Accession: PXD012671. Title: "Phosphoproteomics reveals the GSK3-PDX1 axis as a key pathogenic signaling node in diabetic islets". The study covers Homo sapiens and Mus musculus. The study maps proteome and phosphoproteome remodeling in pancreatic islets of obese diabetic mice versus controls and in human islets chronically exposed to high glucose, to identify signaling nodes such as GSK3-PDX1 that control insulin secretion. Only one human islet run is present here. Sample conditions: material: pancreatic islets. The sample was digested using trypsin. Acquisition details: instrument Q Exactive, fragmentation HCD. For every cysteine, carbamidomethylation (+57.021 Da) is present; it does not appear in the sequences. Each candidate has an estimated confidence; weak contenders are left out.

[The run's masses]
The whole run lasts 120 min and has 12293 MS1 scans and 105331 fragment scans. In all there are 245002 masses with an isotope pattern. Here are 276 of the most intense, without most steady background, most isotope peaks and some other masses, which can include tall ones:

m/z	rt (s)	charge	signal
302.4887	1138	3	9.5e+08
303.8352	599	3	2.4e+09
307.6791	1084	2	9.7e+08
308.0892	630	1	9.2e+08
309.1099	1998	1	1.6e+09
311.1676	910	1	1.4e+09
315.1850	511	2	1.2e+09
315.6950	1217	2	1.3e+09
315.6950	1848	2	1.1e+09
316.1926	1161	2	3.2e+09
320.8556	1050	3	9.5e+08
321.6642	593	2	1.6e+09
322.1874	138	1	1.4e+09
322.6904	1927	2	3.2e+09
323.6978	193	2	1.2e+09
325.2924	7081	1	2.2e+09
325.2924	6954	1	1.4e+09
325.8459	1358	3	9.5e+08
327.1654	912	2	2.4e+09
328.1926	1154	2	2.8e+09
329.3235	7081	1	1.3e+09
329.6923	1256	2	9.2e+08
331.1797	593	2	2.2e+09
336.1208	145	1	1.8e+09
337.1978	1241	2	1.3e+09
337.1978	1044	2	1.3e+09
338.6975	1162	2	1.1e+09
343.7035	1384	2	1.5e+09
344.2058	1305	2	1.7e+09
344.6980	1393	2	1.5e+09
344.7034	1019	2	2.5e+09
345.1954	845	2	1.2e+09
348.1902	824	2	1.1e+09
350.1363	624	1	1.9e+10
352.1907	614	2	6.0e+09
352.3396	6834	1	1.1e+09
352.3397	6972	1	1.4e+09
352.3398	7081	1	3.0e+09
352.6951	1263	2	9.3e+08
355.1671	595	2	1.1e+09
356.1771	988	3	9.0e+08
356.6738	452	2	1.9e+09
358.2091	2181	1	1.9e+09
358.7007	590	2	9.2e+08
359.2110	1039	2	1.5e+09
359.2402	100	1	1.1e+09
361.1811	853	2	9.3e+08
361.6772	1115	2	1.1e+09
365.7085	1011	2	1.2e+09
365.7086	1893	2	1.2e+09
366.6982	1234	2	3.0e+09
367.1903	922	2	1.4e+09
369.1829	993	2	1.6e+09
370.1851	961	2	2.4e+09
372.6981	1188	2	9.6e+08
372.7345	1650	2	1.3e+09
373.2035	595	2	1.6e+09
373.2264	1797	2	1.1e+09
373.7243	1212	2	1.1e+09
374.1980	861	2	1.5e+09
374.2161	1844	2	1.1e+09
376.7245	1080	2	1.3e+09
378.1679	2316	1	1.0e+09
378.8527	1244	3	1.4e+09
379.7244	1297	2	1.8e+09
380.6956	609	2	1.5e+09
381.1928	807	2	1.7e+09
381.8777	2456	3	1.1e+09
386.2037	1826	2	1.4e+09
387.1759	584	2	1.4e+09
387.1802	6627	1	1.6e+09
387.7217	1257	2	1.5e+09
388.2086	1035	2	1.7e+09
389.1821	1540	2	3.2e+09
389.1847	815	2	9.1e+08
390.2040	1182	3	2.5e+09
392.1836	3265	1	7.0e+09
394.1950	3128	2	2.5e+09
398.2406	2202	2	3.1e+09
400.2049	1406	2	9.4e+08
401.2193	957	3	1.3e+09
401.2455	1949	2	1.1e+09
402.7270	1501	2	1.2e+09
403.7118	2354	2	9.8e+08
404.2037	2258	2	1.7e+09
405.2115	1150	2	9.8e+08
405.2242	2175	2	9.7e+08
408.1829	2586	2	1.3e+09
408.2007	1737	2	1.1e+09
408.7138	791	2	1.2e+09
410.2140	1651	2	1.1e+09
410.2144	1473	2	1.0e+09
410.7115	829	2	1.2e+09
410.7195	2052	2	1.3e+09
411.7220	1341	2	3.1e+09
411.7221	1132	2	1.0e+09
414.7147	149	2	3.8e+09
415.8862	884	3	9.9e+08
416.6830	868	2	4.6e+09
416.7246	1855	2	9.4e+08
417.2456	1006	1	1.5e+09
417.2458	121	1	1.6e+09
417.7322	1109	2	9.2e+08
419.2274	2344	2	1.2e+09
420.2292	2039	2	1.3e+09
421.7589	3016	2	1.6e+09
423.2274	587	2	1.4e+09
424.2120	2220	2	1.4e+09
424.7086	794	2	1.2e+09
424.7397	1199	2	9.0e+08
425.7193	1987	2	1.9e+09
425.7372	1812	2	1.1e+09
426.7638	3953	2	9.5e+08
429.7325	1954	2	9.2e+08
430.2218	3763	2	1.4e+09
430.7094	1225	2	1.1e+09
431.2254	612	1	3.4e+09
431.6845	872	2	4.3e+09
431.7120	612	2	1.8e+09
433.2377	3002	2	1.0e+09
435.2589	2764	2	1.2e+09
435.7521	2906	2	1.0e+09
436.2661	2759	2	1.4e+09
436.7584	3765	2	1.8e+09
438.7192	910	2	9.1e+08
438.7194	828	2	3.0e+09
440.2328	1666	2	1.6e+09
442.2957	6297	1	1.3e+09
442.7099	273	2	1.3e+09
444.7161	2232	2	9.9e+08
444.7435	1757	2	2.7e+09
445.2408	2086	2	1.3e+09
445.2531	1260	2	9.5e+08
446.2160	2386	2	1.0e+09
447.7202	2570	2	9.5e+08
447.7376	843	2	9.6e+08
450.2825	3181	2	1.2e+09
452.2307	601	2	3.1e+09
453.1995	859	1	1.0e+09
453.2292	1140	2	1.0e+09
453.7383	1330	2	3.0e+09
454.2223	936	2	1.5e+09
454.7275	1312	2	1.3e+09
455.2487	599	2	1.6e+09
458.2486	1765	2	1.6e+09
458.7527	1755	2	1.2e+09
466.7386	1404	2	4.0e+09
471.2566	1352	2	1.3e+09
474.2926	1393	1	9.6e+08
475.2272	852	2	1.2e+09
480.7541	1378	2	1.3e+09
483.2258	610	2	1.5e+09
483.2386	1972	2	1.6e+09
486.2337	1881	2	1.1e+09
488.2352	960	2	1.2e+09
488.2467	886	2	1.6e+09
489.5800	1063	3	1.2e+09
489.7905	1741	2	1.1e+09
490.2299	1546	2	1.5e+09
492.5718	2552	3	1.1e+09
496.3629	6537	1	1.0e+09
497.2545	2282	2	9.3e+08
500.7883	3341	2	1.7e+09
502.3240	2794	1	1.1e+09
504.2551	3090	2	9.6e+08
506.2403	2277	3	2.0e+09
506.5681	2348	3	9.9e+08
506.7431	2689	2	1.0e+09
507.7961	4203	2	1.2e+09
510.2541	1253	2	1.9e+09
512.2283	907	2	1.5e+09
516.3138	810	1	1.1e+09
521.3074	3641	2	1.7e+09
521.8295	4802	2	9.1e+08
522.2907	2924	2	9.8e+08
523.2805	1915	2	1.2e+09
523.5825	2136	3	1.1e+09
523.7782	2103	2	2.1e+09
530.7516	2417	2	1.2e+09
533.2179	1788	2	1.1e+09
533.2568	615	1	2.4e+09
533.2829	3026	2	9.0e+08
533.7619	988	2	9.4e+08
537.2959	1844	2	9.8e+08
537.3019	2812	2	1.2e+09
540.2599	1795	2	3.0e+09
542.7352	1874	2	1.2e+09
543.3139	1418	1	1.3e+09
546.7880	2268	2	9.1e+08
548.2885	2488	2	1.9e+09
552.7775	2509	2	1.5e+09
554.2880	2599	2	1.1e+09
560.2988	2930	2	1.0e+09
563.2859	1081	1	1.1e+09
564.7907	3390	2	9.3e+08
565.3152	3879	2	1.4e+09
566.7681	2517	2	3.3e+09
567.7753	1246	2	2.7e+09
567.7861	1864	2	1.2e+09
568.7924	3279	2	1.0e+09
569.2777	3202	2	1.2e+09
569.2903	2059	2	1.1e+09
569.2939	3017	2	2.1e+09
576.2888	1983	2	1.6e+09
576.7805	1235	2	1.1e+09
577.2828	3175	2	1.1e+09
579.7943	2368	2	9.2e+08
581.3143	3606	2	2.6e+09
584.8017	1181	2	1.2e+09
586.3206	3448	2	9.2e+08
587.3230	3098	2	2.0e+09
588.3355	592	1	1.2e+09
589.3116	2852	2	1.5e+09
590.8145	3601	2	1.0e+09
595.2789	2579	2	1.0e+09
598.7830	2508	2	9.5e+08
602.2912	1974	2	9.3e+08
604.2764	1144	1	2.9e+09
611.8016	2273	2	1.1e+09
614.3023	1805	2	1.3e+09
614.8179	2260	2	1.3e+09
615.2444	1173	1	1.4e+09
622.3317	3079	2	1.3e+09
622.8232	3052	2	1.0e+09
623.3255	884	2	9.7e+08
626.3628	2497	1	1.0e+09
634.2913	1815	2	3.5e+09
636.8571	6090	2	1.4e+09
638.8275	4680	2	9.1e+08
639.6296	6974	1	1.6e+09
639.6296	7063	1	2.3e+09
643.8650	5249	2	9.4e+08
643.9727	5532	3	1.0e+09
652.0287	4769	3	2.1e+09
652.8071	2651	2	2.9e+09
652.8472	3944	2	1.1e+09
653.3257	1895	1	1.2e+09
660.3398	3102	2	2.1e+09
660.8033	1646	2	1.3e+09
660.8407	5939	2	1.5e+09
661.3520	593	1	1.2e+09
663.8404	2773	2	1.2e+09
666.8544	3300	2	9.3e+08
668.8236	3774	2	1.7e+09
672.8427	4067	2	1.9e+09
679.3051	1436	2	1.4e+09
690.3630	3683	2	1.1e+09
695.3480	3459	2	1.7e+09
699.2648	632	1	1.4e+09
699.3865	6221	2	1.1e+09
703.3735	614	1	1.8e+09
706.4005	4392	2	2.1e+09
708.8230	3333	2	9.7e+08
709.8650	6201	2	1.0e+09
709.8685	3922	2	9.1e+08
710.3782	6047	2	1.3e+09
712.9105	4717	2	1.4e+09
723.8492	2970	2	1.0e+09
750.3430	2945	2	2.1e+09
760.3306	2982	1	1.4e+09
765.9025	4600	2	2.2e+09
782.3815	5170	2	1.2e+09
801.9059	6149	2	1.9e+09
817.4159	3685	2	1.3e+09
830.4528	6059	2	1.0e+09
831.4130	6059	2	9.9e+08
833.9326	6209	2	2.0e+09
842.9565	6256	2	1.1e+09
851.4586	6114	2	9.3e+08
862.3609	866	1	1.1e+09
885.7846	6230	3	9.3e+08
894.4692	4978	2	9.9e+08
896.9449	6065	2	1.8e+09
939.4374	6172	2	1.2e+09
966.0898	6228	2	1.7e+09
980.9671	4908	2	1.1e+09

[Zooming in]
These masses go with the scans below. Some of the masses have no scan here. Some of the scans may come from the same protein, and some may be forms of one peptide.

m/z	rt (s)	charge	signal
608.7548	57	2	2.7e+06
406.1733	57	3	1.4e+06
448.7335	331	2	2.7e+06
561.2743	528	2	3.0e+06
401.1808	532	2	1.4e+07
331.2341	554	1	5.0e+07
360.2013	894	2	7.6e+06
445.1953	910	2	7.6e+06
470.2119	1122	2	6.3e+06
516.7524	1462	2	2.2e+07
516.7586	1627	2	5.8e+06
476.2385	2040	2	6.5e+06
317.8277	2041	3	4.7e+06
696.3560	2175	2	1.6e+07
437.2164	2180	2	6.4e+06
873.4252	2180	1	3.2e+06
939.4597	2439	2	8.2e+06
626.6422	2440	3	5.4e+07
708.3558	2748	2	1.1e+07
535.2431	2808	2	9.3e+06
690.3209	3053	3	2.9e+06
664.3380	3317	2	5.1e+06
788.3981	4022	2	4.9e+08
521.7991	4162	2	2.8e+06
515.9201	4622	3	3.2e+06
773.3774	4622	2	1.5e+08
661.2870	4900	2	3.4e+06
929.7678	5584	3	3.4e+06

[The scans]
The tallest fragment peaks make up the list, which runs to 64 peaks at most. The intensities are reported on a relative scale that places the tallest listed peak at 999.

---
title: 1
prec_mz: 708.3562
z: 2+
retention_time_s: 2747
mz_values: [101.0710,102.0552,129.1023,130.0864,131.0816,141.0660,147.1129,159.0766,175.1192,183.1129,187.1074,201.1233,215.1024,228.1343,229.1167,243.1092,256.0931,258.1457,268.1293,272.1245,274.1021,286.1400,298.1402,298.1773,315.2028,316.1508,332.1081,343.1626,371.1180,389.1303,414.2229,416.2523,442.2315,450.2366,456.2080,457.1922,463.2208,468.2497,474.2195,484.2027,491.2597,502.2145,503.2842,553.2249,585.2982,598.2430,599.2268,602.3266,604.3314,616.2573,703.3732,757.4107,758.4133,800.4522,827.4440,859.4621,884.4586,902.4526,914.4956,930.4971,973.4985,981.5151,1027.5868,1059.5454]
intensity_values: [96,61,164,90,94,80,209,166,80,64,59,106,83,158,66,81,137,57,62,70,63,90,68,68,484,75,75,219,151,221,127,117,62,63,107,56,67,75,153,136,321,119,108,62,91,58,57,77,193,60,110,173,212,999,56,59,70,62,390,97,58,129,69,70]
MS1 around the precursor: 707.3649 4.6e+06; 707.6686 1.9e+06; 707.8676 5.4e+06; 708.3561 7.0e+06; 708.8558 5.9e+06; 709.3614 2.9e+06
Peptide matches:
* GTDDLNPVTSTPAK	99%
Interpreted peaks:
  129.1023 y1-H2O+
  130.0864 y1-NH3+
  131.0816 a2+
  141.0660 b2-H2O+
  147.1129 y1+
  159.0766 b2+
  201.1233 y2-NH3+
  228.1343 int LN
  229.1167 int DL
  256.0931 b3-H2O+
  268.1293 int STP-H2O
  274.1021 b3+
  286.1400 int STP
  298.1773 y3-NH3+
  315.2028 y3+
  332.1081 int TDD
  343.1626 int DLN
  371.1180 b4-H2O+
  389.1303 b4+
  416.2523 y4+
  474.2195 a5+
  484.2027 b5-H2O+
  502.2145 b5+
  503.2842 y5+
  598.2430 b6-H2O+
  599.2268 b6-NH3+
  604.3314 y6+
  616.2573 b6+
  800.4522 y8+
  914.4956 y9+
  1027.5868 y10+

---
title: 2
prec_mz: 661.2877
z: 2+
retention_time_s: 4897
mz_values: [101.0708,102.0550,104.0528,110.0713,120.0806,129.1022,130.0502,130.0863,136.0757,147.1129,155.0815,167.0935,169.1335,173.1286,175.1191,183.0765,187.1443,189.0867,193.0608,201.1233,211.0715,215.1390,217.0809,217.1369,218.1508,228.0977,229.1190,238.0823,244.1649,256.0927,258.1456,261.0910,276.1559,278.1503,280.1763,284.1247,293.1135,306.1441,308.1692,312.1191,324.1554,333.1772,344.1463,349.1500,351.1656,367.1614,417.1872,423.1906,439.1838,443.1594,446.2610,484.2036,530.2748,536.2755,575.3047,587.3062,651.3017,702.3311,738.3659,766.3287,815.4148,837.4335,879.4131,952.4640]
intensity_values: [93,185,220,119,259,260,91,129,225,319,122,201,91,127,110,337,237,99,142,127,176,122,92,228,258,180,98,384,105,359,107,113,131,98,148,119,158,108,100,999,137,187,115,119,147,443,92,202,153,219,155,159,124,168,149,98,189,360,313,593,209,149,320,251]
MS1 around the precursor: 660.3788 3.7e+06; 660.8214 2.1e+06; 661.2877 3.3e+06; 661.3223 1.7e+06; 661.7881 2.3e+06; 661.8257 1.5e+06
Peptide matches:
* [Gln->pyro-Glu]-QAEMLDDLM[Oxidation]EK	99%
Interpreted peaks:
  101.0708 immonium Q
  102.0550 immonium E
  104.0528 immonium M
  129.1022 y1-H2O+
  130.0863 y1-NH3+
  147.1129 y1+
  155.0815 a2+
  183.0765 b2+
  258.1456 y2-H2O+
  276.1559 y2+
  284.1247 a3+
  312.1191 b3+
  344.1463 int LDD
  423.1906 y3+
  443.1594 b4+
  536.2755 y4+
  587.3062 y5-CH4SO+
  651.3017 y5+
  702.3311 y6-CH4SO+
  766.3287 y6+
  815.4148 y7-CH4SO+
  879.4131 y7+

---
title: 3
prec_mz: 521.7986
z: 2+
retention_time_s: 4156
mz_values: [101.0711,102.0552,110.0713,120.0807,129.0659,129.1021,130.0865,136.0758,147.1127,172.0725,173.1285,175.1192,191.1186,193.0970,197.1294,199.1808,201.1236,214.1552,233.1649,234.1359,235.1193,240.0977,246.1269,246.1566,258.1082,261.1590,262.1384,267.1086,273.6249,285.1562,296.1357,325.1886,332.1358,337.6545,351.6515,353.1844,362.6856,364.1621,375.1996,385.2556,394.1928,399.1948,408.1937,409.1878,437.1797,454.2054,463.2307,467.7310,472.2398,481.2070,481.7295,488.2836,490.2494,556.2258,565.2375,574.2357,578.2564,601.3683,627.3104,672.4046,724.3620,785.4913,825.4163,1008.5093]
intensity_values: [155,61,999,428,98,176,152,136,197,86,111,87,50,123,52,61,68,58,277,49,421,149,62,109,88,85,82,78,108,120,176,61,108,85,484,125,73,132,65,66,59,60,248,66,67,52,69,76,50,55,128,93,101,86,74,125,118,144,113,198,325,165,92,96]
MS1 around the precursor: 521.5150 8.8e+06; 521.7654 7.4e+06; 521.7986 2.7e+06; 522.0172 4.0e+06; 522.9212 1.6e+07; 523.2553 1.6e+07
Peptide matches:
* EQLALLEAR	90%
Interpreted peaks:
  101.0711 immonium Q
  102.0552 a1+
  175.1192 y1+
  240.0977 b2-H2O+
  246.1566 y2+
  258.1082 b2+
  353.1844 b3-H2O+
  375.1996 y3+
  488.2836 y4+
  601.3683 y5+
  672.4046 y6+
  785.4913 y7+
Further peaks fit a co-eluting peptide: HPDSHQLFIGNLPHEVDK [z=4] - y1+ 147.1127, b2+ 235.1193, y2+ 262.1384, b4+ 437.1797, y4+ 490.2494, b5+ 574.2357, y5+ 627.3104, y6+ 724.3620, y9+ 1008.5093

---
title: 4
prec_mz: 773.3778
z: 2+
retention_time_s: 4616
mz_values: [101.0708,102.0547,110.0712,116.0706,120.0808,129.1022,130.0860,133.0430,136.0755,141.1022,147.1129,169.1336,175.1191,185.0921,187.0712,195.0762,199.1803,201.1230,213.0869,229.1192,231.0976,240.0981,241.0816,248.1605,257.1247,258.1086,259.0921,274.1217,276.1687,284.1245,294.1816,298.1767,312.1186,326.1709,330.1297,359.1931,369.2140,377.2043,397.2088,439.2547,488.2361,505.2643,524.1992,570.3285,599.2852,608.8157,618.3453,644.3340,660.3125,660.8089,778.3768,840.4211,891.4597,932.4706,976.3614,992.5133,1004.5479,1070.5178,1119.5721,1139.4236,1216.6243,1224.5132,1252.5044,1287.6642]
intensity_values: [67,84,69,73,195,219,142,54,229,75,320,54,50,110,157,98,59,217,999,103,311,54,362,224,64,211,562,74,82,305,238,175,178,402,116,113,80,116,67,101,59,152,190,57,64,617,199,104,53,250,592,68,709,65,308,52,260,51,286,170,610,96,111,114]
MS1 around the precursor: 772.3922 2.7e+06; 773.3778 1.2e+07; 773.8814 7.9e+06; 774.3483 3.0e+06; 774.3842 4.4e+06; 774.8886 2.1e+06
Peptide matches:
* EEAPDILCLQETK	99%
Interpreted peaks:
  101.0708 immonium Q
  102.0547 a1+
  129.1022 y1-H2O+
  130.0860 y1-NH3+
  133.0430 immonium C(cam)
  147.1129 y1+
  185.0921 int PD-CO
  201.1230 int DI-CO
  213.0869 int PD
  229.1192 int DI
  231.0976 a2+
  240.0981 int QE-H2O
  241.0816 b2-H2O+
  248.1605 y2+
  258.1086 int QE
  259.0921 b2+
  274.1217 int LC
  284.1245 int APD
  312.1186 b3-H2O+
  326.1709 int PDI
  330.1297 b3+
  359.1931 y3-H2O+
  377.2043 y3+
  397.2088 int APDI
  439.2547 int PDIL
  488.2361 y4-NH3+
  505.2643 y4+
  524.1992 b5-H2O+
  599.2852 int PDILC
  608.8157 y10++
  618.3453 y5+
  644.3340 y11++
  778.3768 y6+
  891.4597 y7+
  1004.5479 y8+
  1119.5721 y9+
  1216.6243 y10+
  1287.6642 y11+

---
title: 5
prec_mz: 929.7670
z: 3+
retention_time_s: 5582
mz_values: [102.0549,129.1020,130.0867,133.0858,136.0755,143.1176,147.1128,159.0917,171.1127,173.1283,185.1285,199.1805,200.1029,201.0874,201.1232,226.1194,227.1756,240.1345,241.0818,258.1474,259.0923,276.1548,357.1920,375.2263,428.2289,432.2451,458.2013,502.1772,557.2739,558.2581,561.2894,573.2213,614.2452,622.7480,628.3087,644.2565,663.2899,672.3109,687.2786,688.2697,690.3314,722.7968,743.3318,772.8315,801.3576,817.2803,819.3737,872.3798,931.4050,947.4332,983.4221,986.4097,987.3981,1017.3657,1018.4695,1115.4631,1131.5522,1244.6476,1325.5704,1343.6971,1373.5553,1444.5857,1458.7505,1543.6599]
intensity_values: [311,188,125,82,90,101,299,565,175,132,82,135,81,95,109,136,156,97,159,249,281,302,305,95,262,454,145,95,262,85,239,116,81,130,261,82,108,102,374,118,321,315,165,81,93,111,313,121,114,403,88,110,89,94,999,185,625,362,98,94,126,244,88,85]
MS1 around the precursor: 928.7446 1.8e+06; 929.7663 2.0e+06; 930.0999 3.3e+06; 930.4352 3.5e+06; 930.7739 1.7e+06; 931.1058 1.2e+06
Peptide matches:
* VAWAEADENEEEAVILAQEEEGVEK	99%
Interpreted peaks:
  102.0549 immonium E
  129.1020 y1-H2O+
  130.0867 y1-NH3+
  143.1176 a2+
  147.1128 y1+
  159.0917 immonium W
  171.1127 b2+
  185.1285 int LA
  199.1805 int IL-CO
  200.1029 int AQ
  201.0874 int AE
  227.1756 int IL
  241.0818 int EE-H2O
  258.1474 y2-H2O+
  259.0923 int EE
  276.1548 y2+
  357.1920 b3+
  375.2263 y3+
  428.2289 b4+
  432.2451 y4+
  458.2013 int AWAE
  502.1772 int ENEE
  557.2739 b5+
  561.2894 y5+
  628.3087 b6+
  690.3314 y6+
  743.3318 b7+
  801.3576 y7-H2O+
  819.3737 y7+
  872.3798 b8+
  947.4332 y8+
  1018.4695 y9+
  1115.4631 b10+
  1131.5522 y10+
  1244.6476 y11+
  1343.6971 y12+
  1373.5553 b12+
  1444.5857 b13+
  1543.6599 b14+

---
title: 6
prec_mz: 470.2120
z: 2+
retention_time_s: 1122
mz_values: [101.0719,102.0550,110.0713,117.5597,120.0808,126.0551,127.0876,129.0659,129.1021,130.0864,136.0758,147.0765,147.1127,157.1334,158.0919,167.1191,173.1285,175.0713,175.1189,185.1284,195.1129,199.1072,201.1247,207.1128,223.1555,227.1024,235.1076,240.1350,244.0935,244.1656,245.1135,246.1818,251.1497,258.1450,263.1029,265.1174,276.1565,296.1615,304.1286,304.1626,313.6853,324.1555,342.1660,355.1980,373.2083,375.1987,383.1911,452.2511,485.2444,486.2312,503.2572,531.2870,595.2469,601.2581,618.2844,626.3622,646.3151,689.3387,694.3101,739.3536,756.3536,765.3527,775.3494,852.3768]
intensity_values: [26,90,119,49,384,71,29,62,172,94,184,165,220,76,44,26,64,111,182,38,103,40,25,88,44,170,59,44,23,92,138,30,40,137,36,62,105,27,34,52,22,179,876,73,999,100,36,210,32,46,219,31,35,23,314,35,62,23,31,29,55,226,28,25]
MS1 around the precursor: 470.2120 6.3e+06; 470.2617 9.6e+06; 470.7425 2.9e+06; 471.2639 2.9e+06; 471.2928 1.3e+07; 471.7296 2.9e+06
Peptide matches:
* SSFDQAER	99%
Interpreted peaks:
  101.0719 immonium Q
  102.0550 immonium E
  120.0808 immonium F
  147.0765 a2+
  158.0919 y1-NH3+
  175.0713 b2+
  175.1189 y1+
  304.1286 b3-H2O+
  304.1626 y2+
  375.1987 y3+
  485.2444 y4-H2O+
  486.2312 y4-NH3+
  503.2572 y4+
  601.2581 y5-NH3+
  618.2844 y5+
  765.3527 y6+
  852.3768 y7+

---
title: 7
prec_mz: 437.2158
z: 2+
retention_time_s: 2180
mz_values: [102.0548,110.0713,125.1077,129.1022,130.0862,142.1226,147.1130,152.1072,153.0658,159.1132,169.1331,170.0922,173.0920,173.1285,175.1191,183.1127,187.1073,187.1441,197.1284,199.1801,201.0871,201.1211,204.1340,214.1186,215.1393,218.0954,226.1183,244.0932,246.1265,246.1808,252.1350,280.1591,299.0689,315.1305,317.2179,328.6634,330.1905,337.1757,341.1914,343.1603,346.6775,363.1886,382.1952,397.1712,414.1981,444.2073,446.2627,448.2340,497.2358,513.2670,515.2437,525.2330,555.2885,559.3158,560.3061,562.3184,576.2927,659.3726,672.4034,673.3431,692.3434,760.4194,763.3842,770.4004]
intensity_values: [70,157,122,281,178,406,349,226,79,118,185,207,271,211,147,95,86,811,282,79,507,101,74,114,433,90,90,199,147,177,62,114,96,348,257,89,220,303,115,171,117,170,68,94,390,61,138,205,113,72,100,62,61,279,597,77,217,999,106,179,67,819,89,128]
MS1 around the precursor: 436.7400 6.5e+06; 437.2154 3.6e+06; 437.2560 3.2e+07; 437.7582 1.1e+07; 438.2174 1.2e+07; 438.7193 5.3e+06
Peptide matches:
* [Acetyl]-ASPQLCR	90%
Interpreted peaks:
  173.0920 a2+
  175.1191 y1+
  201.0871 b2+
  328.6634 y5-NH3++
  337.1757 y5++
  448.2340 y3+
  576.2927 y4+
  673.3431 y5+

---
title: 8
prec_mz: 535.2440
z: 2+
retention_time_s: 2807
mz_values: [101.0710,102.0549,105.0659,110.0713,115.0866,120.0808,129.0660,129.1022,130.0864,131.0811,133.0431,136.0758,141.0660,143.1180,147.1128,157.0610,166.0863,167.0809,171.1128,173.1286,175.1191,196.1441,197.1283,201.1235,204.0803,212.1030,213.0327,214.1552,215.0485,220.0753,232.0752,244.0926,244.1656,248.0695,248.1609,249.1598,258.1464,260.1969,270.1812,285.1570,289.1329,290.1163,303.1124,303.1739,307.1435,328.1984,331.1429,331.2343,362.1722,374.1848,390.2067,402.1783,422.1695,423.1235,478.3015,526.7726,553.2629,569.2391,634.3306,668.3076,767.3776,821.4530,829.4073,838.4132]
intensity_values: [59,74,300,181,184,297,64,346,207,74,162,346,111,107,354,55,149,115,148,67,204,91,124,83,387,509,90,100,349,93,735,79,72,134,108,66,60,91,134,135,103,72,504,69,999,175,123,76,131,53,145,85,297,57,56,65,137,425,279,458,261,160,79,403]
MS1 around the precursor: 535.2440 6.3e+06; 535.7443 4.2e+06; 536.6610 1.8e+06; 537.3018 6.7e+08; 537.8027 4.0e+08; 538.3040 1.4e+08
Peptide matches:
* ACAVVFDCK	99%
Interpreted peaks:
  120.0808 immonium F
  129.1022 y1-H2O+
  130.0864 y1-NH3+
  133.0431 immonium C(cam)
  143.1180 int AV-CO
  147.1128 y1+
  171.1128 int AV
  204.0803 a2+
  232.0752 b2+
  270.1812 int AVV
  289.1329 y2-H2O+
  290.1163 y2-NH3+
  303.1124 b3+
  307.1435 y2+
  331.1429 int CAV
  362.1722 int VFD
  374.1848 a4+
  402.1783 b4+
  422.1695 y3+
  569.2391 y4+
  668.3076 y5+
  767.3776 y6+
  838.4132 y7+

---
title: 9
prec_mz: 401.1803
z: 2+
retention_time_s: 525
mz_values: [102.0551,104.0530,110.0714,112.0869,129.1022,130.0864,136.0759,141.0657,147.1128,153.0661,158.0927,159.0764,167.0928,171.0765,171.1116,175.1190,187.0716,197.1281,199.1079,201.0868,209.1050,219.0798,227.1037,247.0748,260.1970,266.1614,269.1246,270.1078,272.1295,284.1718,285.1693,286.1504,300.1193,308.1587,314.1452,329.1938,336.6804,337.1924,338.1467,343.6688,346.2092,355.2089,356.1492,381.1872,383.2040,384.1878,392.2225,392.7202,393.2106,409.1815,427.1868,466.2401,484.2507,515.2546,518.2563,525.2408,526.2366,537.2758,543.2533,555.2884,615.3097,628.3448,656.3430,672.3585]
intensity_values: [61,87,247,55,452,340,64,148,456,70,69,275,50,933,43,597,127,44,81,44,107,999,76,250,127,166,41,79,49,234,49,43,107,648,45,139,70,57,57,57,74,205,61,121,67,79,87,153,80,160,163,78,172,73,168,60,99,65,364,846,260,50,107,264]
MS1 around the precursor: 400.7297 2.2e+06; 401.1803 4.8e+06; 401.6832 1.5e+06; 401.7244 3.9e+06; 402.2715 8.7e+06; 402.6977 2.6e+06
Peptide matches:
* DMAEAHK	99%
Interpreted peaks:
  102.0551 immonium E
  104.0530 immonium M
  110.0714 immonium H
  129.1022 y1-H2O+
  130.0864 y1-NH3+
  147.1128 y1+
  219.0798 a2+
  247.0748 b2+
  266.1614 y2-H2O+
  284.1718 y2+
  338.1467 int EAH
  343.6688 y6++
  355.2089 y3+
  409.1815 int AEAH
  466.2401 y4-H2O+
  484.2507 y4+
  537.2758 y5-H2O+
  555.2884 y5+

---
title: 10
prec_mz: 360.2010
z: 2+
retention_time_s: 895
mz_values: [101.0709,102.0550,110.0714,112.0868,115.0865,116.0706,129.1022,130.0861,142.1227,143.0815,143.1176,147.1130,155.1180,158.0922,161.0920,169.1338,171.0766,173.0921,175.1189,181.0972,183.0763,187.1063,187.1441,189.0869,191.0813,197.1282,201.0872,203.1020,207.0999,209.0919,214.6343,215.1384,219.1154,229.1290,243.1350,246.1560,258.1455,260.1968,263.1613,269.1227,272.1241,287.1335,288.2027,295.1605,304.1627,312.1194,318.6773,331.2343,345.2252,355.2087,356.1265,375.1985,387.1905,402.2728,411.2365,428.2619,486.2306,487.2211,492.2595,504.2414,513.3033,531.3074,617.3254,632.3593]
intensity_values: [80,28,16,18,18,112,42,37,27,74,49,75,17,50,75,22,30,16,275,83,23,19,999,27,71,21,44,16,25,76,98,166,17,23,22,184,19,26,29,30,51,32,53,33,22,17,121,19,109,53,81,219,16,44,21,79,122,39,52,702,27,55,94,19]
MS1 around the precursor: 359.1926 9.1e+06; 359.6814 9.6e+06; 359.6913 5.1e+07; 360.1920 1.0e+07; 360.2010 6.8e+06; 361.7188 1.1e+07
Peptide matches:
* STEAAIK	45%
* STEAALK	45%
These differ only by I and L, which have the same mass.
Interpreted peaks under the best match:
  102.0550 immonium E
  129.1022 y1-H2O+
  130.0861 y1-NH3+
  147.1130 y1+
  161.0920 a2+
  171.0766 b2-H2O+
  189.0869 b2+
  260.1968 y2+
  331.2343 y3+
  402.2728 y4+
  513.3033 y5-H2O+
  531.3074 y5+
  632.3593 y6+

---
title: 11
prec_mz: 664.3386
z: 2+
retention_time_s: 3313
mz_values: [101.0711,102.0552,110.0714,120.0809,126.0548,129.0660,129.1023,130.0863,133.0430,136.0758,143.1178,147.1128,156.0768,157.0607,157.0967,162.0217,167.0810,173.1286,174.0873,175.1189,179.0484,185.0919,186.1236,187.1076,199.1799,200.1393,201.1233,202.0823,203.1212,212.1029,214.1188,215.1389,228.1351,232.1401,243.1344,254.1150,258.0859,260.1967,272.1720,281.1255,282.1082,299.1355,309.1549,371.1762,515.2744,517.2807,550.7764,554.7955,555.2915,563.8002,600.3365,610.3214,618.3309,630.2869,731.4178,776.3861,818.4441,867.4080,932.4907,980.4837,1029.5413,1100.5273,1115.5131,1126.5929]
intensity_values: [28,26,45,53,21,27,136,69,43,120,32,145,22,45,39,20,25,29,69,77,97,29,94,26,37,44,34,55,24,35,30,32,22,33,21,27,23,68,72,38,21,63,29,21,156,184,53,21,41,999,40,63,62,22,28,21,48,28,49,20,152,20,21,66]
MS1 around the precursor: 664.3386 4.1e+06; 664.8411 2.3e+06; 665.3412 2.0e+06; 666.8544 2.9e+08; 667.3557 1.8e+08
Peptide matches:
* NSPPNSLTPCLK	99%
Interpreted peaks:
  129.1023 y1-H2O+
  130.0863 y1-NH3+
  133.0430 immonium C(cam)
  147.1128 y1+
  157.0967 int SP-CO
  167.0810 int SP-H2O
  173.1286 int SL-CO
  174.0873 a2+
  185.0919 int SP
  201.1233 int SL
  202.0823 b2+
  212.1029 int PN
  215.1389 int LT
  260.1967 y2+
  281.1255 b3-H2O+
  282.1082 b3-NH3+
  299.1355 b3+
  309.1549 int PPN
  371.1762 int PCL
  515.2744 y9++
  517.2807 y4+
  554.7955 y10-H2O++
  555.2915 y10-NH3++
  563.8002 y10++
  610.3214 int PPNSLT
  618.3309 y5+
  731.4178 y6+
  818.4441 y7+
  932.4907 y8+
  1029.5413 y9+
  1126.5929 y10+

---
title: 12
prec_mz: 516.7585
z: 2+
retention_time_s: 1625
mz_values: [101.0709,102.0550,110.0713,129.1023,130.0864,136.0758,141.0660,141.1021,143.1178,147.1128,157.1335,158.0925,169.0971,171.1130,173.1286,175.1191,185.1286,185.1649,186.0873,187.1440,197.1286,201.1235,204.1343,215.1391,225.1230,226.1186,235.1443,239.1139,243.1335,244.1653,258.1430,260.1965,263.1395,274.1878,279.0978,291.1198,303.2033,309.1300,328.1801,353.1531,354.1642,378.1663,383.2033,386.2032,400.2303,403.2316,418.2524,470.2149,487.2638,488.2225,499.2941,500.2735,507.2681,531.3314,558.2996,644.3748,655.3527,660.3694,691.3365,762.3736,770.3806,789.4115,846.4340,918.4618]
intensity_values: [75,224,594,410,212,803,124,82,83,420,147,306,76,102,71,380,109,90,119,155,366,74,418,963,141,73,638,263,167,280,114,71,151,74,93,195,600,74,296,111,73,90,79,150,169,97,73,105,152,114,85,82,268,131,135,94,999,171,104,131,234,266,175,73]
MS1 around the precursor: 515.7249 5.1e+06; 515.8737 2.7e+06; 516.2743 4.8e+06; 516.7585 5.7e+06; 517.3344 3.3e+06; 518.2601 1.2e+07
Peptide matches:
* VYDPASPQR	99%
Interpreted peaks:
  101.0709 immonium Q
  136.0758 immonium Y
  158.0925 y1-NH3+
  175.1191 y1+
  235.1443 a2+
  263.1395 b2+
  328.1801 y6++
  378.1663 b3+
  383.2033 y3-NH3+
  400.2303 y3+
  487.2638 y4+
  558.2996 y5+
  655.3527 y6+
  770.3806 y7+

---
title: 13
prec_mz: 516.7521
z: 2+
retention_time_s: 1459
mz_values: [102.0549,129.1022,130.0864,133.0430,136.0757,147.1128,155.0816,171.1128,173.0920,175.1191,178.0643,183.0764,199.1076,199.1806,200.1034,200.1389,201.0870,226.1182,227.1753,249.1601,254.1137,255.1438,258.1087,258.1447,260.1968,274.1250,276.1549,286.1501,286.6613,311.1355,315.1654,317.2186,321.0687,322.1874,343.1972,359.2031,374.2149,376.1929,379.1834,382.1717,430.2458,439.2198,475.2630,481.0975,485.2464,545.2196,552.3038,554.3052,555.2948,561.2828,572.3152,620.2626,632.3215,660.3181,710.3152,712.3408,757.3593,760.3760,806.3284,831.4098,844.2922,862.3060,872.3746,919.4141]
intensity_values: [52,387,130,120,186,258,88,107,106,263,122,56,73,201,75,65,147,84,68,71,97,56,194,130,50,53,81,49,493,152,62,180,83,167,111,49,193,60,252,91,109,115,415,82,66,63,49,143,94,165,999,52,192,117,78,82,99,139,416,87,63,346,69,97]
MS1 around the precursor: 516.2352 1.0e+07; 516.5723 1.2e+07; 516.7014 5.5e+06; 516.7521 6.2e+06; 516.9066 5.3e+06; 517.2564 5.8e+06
Peptide matches:
* ILGEEDNSR	90%
Interpreted peaks:
  102.0549 immonium E
  175.1191 y1+
  199.1806 a2+
  227.1753 b2+
  376.1929 y3+
  620.2626 y5+
  806.3284 y7+
  919.4141 y8+
Further peaks fit a co-eluting peptide: AKDDDDSDIPTAQR [z=3] - b2+ 200.1389, b3+ 315.1654, y3+ 374.2149, y4+ 475.2630, b5+ 545.2196, y5+ 572.3152, b8+ 862.3060

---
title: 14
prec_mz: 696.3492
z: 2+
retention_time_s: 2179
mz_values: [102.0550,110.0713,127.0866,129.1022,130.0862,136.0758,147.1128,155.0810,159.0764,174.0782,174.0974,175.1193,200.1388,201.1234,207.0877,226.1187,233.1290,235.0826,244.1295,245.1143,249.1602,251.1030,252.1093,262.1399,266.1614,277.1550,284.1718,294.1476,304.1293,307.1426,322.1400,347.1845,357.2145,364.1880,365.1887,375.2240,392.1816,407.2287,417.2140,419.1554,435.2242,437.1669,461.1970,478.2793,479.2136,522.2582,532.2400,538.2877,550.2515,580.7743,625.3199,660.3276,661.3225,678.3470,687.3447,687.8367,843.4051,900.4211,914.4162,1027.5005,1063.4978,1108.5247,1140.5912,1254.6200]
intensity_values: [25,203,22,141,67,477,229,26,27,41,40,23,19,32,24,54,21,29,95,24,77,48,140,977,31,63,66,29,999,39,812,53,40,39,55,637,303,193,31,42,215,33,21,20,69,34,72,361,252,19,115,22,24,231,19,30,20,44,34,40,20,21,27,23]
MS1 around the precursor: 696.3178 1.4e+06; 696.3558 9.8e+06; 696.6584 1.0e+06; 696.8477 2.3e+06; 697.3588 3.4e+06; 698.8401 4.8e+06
Peptide matches:
* HNIICLQNDHK	90%
Interpreted peaks:
  110.0713 immonium H
  129.1022 y1-H2O+
  130.0862 y1-NH3+
  147.1128 y1+
  235.0826 b2-NH3+
  252.1093 b2+
  266.1614 y2-H2O+
  284.1718 y2+
  347.1845 b3-H2O+
  365.1887 b3+
  478.2793 b4+
  687.3447 parent-H2O++
  687.8367 parent-NH3++
  914.4162 y7+
  1027.5005 y8+
  1108.5247 b9+
  1140.5912 y9+
  1254.6200 y10+

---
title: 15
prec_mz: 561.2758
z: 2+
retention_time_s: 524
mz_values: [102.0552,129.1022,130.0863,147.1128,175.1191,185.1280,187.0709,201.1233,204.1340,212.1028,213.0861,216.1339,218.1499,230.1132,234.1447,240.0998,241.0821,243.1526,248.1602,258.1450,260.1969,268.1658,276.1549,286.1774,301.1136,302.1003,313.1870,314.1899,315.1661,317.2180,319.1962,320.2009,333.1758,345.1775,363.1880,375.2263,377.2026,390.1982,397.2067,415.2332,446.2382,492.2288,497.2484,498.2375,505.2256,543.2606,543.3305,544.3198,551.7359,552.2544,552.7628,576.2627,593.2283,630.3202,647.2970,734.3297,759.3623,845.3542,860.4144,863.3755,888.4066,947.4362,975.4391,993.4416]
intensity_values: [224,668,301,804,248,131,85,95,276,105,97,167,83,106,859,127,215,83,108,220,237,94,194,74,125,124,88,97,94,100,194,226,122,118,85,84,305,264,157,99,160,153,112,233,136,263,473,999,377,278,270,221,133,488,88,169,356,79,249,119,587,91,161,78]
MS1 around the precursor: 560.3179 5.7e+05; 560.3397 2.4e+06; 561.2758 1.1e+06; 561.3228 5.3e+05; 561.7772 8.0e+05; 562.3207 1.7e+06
Peptide matches:
* EGSLSREQ[Deamidated]SK	90%
* EGSLRSEQ[Deamidated]SK	10%
The order of two neighbouring residues is in doubt.
Interpreted peaks under the best match:
  102.0552 a1+
  129.1022 y1-H2O+
  130.0863 y1-NH3+
  147.1128 y1+
  187.0709 b2+
  216.1339 y2-H2O+
  234.1447 y2+
  258.1450 int GSL
  345.1775 y3-H2O+
  363.1880 y3+
  492.2288 y4+
  552.7628 parent-NH3++
  630.3202 b6+
  759.3623 b7+
  860.4144 a8+
  888.4066 b8+
  947.4362 a9+
  975.4391 b9+

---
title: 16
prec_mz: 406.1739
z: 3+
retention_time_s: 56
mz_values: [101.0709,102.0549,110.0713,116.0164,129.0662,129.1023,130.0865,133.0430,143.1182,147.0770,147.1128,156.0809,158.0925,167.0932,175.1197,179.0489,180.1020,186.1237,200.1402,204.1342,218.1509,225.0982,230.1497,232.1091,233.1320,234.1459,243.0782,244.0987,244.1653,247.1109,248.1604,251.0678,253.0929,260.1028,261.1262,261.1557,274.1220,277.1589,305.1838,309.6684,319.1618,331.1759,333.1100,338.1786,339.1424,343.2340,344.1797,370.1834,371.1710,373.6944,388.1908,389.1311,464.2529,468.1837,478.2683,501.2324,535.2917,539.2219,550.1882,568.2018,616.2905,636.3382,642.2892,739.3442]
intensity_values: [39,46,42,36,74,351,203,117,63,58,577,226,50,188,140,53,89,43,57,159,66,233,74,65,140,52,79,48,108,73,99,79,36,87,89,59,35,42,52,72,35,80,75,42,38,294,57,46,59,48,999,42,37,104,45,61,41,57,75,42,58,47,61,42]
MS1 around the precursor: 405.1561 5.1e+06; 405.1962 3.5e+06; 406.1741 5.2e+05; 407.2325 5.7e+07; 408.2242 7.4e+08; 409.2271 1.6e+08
Peptide matches:
* SHNEACQENK	99%
Interpreted peaks:
  101.0709 immonium Q
  102.0549 immonium E
  110.0713 immonium H
  129.1023 y1-H2O+
  130.0865 y1-NH3+
  133.0430 immonium C(cam)
  147.1128 y1+
  225.0982 b2+
  261.1557 y2+
  339.1424 b3+
  468.1837 b4+
  501.2324 y4-NH3+
  539.2219 b5+

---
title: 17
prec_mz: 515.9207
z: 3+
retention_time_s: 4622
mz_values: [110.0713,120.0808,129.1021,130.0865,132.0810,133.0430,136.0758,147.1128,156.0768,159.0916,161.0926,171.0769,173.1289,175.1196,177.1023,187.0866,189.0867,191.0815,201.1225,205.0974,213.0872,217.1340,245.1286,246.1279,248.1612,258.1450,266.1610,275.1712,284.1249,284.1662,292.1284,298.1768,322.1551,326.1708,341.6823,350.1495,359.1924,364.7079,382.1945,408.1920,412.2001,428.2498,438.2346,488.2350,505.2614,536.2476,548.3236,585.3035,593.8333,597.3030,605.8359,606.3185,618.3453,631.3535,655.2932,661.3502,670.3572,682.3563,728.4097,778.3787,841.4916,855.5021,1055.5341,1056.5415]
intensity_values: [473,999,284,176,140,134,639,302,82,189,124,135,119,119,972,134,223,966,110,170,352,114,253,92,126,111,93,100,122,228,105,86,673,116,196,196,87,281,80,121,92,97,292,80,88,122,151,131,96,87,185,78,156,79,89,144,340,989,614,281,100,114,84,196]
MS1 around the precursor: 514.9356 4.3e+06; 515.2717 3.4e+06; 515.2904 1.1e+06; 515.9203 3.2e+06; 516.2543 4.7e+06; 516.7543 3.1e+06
Same neutral mass as scan 4, in a different charge state and at about the same time. Shared peaks include scan 4's y1+, y2+, y4+, y5+ and y6+.
Peptide matches:
* EEAPDILCLQETK	90%
Interpreted peaks:
  129.1021 y1-H2O+
  130.0865 y1-NH3+
  133.0430 immonium C(cam)
  147.1128 y1+
  248.1612 y2+
  359.1924 y3-H2O+
  488.2350 y4-NH3+
  505.2614 y4+
  618.3453 y5+
  655.2932 b6+
  778.3787 y6+

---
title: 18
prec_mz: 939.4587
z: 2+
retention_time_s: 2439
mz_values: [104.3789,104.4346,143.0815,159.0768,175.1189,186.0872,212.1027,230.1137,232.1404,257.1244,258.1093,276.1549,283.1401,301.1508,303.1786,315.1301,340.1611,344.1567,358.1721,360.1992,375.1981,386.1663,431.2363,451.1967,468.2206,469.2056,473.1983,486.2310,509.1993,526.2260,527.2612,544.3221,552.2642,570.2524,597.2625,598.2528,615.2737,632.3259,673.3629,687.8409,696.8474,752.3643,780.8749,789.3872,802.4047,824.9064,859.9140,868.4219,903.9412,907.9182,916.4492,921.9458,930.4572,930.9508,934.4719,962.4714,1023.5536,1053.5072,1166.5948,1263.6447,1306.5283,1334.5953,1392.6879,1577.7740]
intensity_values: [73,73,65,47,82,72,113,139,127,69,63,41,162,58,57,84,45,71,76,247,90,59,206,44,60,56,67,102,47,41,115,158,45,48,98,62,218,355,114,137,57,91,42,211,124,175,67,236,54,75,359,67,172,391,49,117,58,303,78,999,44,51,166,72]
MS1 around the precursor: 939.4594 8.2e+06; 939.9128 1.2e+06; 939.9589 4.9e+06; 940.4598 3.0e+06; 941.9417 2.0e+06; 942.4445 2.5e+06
Peptide matches:
* AASAGQEPLHNEELAGAGR	99%
Interpreted peaks:
  143.0815 b2+
  159.0768 int AS
  175.1189 y1+
  186.0872 int GQ
  212.1027 b3-H2O+
  230.1137 b3+
  232.1404 y2+
  257.1244 int AGQ
  258.1093 int QE
  283.1401 b4-H2O+
  301.1508 b4+
  303.1786 y3+
  315.1301 int GQE
  340.1611 b5-H2O+
  344.1567 int SAGQ
  358.1721 b5+
  360.1992 y4+
  386.1663 int AGQE
  431.2363 y5+
  468.2206 b6-H2O+
  469.2056 b6-NH3+
  486.2310 b6+
  527.2612 y10++
  544.3221 y6+
  597.2625 b7-H2O+
  598.2528 b7-NH3+
  615.2737 b7+
  632.3259 y12++
  673.3629 y7+
  687.8409 y13-H2O++
  696.8474 y13++
  752.3643 y14-NH3++
  780.8749 y15-NH3++
  789.3872 y15++
  802.4047 y8+
  824.9064 y16++
  859.9140 y17-NH3++
  868.4219 y17++
  903.9412 y18++
  916.4492 y9+
  930.4572 parent-H2O++
  930.9508 parent-NH3++
  934.4719 a10+
  962.4714 b10+
  1053.5072 y10+
  1166.5948 y11+
  1263.6447 y12+
  1334.5953 b13+
  1392.6879 y13+
  1577.7740 y15+

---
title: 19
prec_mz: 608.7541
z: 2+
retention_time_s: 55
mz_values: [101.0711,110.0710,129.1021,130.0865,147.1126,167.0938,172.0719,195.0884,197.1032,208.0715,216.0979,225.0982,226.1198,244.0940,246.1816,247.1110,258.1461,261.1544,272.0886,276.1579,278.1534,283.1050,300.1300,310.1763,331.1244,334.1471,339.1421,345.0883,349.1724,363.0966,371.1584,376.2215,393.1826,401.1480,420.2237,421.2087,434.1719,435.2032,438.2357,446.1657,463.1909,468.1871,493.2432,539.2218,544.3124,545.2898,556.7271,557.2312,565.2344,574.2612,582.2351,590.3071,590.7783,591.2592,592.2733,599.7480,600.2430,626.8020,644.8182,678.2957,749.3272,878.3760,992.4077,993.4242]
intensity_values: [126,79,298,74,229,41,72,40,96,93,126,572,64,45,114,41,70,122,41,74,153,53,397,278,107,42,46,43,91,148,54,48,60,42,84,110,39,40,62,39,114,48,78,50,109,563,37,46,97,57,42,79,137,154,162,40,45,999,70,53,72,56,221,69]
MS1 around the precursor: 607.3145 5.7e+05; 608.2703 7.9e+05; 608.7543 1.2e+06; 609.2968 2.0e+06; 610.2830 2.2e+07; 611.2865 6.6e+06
The same neutral mass as scan 16, in a different charge state and at about the same time. The peaks in common include that scan's b2+, b3+, b4+, b5+, y1+ and y2+.
Peptide matches:
* SHNEACQENK	99%
Interpreted peaks:
  101.0711 immonium Q
  110.0710 immonium H
  129.1021 y1-H2O+
  130.0865 y1-NH3+
  147.1126 y1+
  197.1032 a2+
  225.0982 b2+
  261.1544 y2+
  339.1421 b3+
  468.1871 b4+
  539.2218 b5+
  556.7271 y9-NH3++
  557.2312 y9-NH3++ 13C
  565.2344 y9++
  599.7480 parent-H2O++
  600.2430 parent-NH3++
  678.2957 y5+
  749.3272 y6+
  878.3760 y7+
  992.4077 y8+

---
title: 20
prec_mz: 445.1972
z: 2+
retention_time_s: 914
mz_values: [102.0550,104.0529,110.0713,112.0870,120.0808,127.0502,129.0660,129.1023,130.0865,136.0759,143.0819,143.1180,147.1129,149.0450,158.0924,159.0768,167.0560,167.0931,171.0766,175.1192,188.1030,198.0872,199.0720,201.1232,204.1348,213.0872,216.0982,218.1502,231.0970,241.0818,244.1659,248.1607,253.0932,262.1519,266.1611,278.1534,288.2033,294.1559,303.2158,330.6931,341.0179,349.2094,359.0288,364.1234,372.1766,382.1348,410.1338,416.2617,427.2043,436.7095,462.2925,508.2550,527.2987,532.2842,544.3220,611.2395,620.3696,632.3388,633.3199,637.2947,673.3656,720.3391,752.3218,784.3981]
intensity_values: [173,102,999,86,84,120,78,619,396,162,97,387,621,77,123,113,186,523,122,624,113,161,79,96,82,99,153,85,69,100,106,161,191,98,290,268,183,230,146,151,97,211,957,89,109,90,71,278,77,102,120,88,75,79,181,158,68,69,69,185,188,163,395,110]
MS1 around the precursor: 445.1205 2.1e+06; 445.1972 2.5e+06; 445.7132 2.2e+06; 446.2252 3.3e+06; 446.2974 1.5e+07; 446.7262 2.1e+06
Peptide matches:
* HDEVM[Oxidation]SR	99%
Interpreted peaks:
  102.0550 immonium E
  104.0529 immonium M
  110.0713 immonium H
  112.0870 immonium R-NH3
  158.0924 y1-NH3+
  175.1192 y1+
  253.0932 b2+
  262.1519 y2+
  364.1234 b3-H2O+
  382.1348 b3+
  508.2550 y4+
  637.2947 y5+
  752.3218 y6+

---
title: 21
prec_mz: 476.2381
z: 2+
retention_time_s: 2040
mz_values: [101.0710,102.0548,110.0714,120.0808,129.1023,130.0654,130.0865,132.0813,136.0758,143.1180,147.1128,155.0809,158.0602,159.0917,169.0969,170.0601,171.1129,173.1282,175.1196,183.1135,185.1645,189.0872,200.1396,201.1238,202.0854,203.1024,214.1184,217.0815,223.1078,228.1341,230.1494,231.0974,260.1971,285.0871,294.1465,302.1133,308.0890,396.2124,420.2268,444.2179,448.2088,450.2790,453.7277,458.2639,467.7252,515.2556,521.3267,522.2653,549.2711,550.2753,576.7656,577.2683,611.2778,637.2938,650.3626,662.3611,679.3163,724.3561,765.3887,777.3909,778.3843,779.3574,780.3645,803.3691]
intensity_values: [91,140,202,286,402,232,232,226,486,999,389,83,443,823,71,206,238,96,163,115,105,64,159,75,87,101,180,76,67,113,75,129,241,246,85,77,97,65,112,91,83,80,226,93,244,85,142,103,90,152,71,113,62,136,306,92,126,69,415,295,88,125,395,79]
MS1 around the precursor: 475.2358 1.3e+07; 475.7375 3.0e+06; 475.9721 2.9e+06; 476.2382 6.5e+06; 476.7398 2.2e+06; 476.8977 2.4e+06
Peptide matches:
* WDEAFRK	98%
Interpreted peaks:
  102.0548 immonium E
  120.0808 immonium F
  129.1023 y1-H2O+
  130.0865 y1-NH3+
  147.1128 y1+
  159.0917 immonium W
  302.1133 b2+
  450.2790 y3+
  467.7252 parent-NH3++
  650.3626 y5+
  765.3887 y6+

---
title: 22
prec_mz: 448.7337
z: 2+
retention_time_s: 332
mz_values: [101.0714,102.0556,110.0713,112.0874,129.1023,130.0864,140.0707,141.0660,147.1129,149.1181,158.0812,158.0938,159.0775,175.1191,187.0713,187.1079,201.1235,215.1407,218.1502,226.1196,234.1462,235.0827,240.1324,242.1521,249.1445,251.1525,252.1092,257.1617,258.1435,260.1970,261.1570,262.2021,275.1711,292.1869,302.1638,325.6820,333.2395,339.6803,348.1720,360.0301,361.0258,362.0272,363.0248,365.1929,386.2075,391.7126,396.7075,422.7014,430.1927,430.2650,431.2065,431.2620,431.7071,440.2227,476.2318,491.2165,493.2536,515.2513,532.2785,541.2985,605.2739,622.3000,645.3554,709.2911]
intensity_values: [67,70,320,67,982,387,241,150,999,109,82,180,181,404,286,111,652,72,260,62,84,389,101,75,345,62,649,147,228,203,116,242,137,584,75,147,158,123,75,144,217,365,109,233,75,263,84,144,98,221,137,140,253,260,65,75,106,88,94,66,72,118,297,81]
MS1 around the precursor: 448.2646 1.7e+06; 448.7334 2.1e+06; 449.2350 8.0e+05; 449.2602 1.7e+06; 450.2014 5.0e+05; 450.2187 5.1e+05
Peptide matches:
* NHLQEQK	99%
Interpreted peaks:
  101.0714 immonium Q
  102.0556 immonium E
  110.0713 immonium H
  129.1023 y1-H2O+
  130.0864 y1-NH3+
  147.1129 y1+
  235.0827 b2-NH3+
  252.1092 b2+
  257.1617 y2-H2O+
  258.1435 y2-NH3+
  275.1711 y2+
  348.1720 b3-NH3+
  365.1929 b3+
  386.2075 y3-H2O+
  391.7126 y6++
  440.2227 parent-NH3++
  476.2318 b4-NH3+
  493.2536 b4+
  515.2513 y4-NH3+
  532.2785 y4+
  605.2739 b5-NH3+
  622.3000 b5+
  645.3554 y5+

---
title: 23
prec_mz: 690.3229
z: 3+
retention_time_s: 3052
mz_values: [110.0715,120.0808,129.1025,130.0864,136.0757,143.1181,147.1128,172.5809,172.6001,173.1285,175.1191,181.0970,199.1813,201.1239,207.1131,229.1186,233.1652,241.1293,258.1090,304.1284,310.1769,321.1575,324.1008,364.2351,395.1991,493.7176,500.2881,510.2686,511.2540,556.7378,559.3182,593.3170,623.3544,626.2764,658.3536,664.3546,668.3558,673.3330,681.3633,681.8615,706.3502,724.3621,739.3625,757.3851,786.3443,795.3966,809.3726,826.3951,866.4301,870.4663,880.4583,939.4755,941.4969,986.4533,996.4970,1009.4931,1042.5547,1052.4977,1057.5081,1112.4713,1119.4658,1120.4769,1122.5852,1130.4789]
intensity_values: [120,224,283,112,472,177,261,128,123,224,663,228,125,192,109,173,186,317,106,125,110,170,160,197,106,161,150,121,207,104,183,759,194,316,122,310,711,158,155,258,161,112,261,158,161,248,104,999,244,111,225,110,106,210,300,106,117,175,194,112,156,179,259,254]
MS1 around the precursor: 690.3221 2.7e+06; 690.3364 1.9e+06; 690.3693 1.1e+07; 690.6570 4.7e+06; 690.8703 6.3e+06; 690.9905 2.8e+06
Peptide matches:
* IIHGSESM[Oxidation]DSGISLDNSYK	99%
Interpreted peaks:
  110.0715 immonium H
  129.1025 y1-H2O+
  130.0864 y1-NH3+
  136.0757 immonium Y
  147.1128 y1+
  199.1813 a2+
  310.1769 y2+
  364.2351 b3+
  493.7176 b9++
  511.2540 y4+
  556.7378 b11-H2O++
  626.2764 y5+
  706.3502 b7-H2O+
  724.3621 b7+
  739.3625 y6+
  809.3726 y7-NH3+
  826.3951 y7+
  939.4755 y8+
  996.4970 y9+
  1112.4713 b11-H2O+
  1130.4789 b11+

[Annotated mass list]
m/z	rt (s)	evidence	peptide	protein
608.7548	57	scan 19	SHNEACQENK	LEMD3
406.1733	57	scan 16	SHNEACQENK	LEMD3
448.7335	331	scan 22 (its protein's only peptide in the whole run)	NHLQEQK	FAM120C (rests on one peptide)
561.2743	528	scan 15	EGSLSREQ[Deamidated]SK	Spata31h-ps1
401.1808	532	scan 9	DMAEAHK	PSMD9
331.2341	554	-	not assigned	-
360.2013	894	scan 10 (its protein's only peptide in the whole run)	STEAAIK (I or L uncertain)	MT-ND2 (or a close relative) (rests on one peptide)
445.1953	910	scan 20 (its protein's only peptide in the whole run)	HDEVM[Oxidation]SR	Ngly1 (rests on one peptide)
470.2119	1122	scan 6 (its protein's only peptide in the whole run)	SSFDQAER	EEF1D (rests on one peptide)
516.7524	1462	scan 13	ILGEEDNSR	SERPINB8
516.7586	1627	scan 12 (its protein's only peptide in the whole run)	VYDPASPQR	WDR74 (rests on one peptide)
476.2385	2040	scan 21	WDEAFRK	APEX1
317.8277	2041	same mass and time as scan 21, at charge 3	WDEAFRK	APEX1
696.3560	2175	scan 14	HNIICLQNDHK	PSMD9
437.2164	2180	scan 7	[Acetyl]-ASPQLCR	MPST
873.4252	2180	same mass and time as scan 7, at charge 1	[Acetyl]-ASPQLCR	MPST
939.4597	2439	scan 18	AASAGQEPLHNEELAGAGR	DDRGK1
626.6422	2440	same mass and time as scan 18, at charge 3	AASAGQEPLHNEELAGAGR	DDRGK1
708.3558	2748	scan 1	GTDDLNPVTSTPAK	SLC30A6
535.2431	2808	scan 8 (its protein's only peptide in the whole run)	ACAVVFDCK	REM1 (or a close relative) (rests on one peptide)
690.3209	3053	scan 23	IIHGSESM[Oxidation]DSGISLDNSYK	CASP3
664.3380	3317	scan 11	NSPPNSLTPCLK	LEMD3
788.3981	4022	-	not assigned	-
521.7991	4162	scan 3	EQLALLEAR	CC2D1B
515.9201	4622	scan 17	EEAPDILCLQETK	APEX1
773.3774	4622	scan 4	EEAPDILCLQETK	APEX1
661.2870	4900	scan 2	[Gln->pyro-Glu]-QAEMLDDLM[Oxidation]EK	AK2
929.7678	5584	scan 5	VAWAEADENEEEAVILAQEEEGVEK	DDRGK1

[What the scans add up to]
- Scans 4, 17 and 21: 2 peptides of DNA repair nuclease/redox regulator APEX1 (APEX1, P27695). These scans cover residues 86-98 and 188-194 of its 318 residues.
- Scans 5 and 18: 2 peptides of DDRGK domain-containing protein 1 (DDRGK1, Q96HY6). These scans cover residues 28-46 and 83-107 of its 314 residues.
- Scans 9 and 14: 2 peptides of 26S proteasome non-ATPase regulatory subunit 9 (PSMD9, O00233). These scans cover residues 77-87 and 111-117 of its 223 residues.
- Scans 11, 16 and 19: 2 peptides of Inner nuclear membrane protein Man1 (LEMD3, Q9Y2U8). These scans cover residues 679-688 and 776-787 of its 911 residues.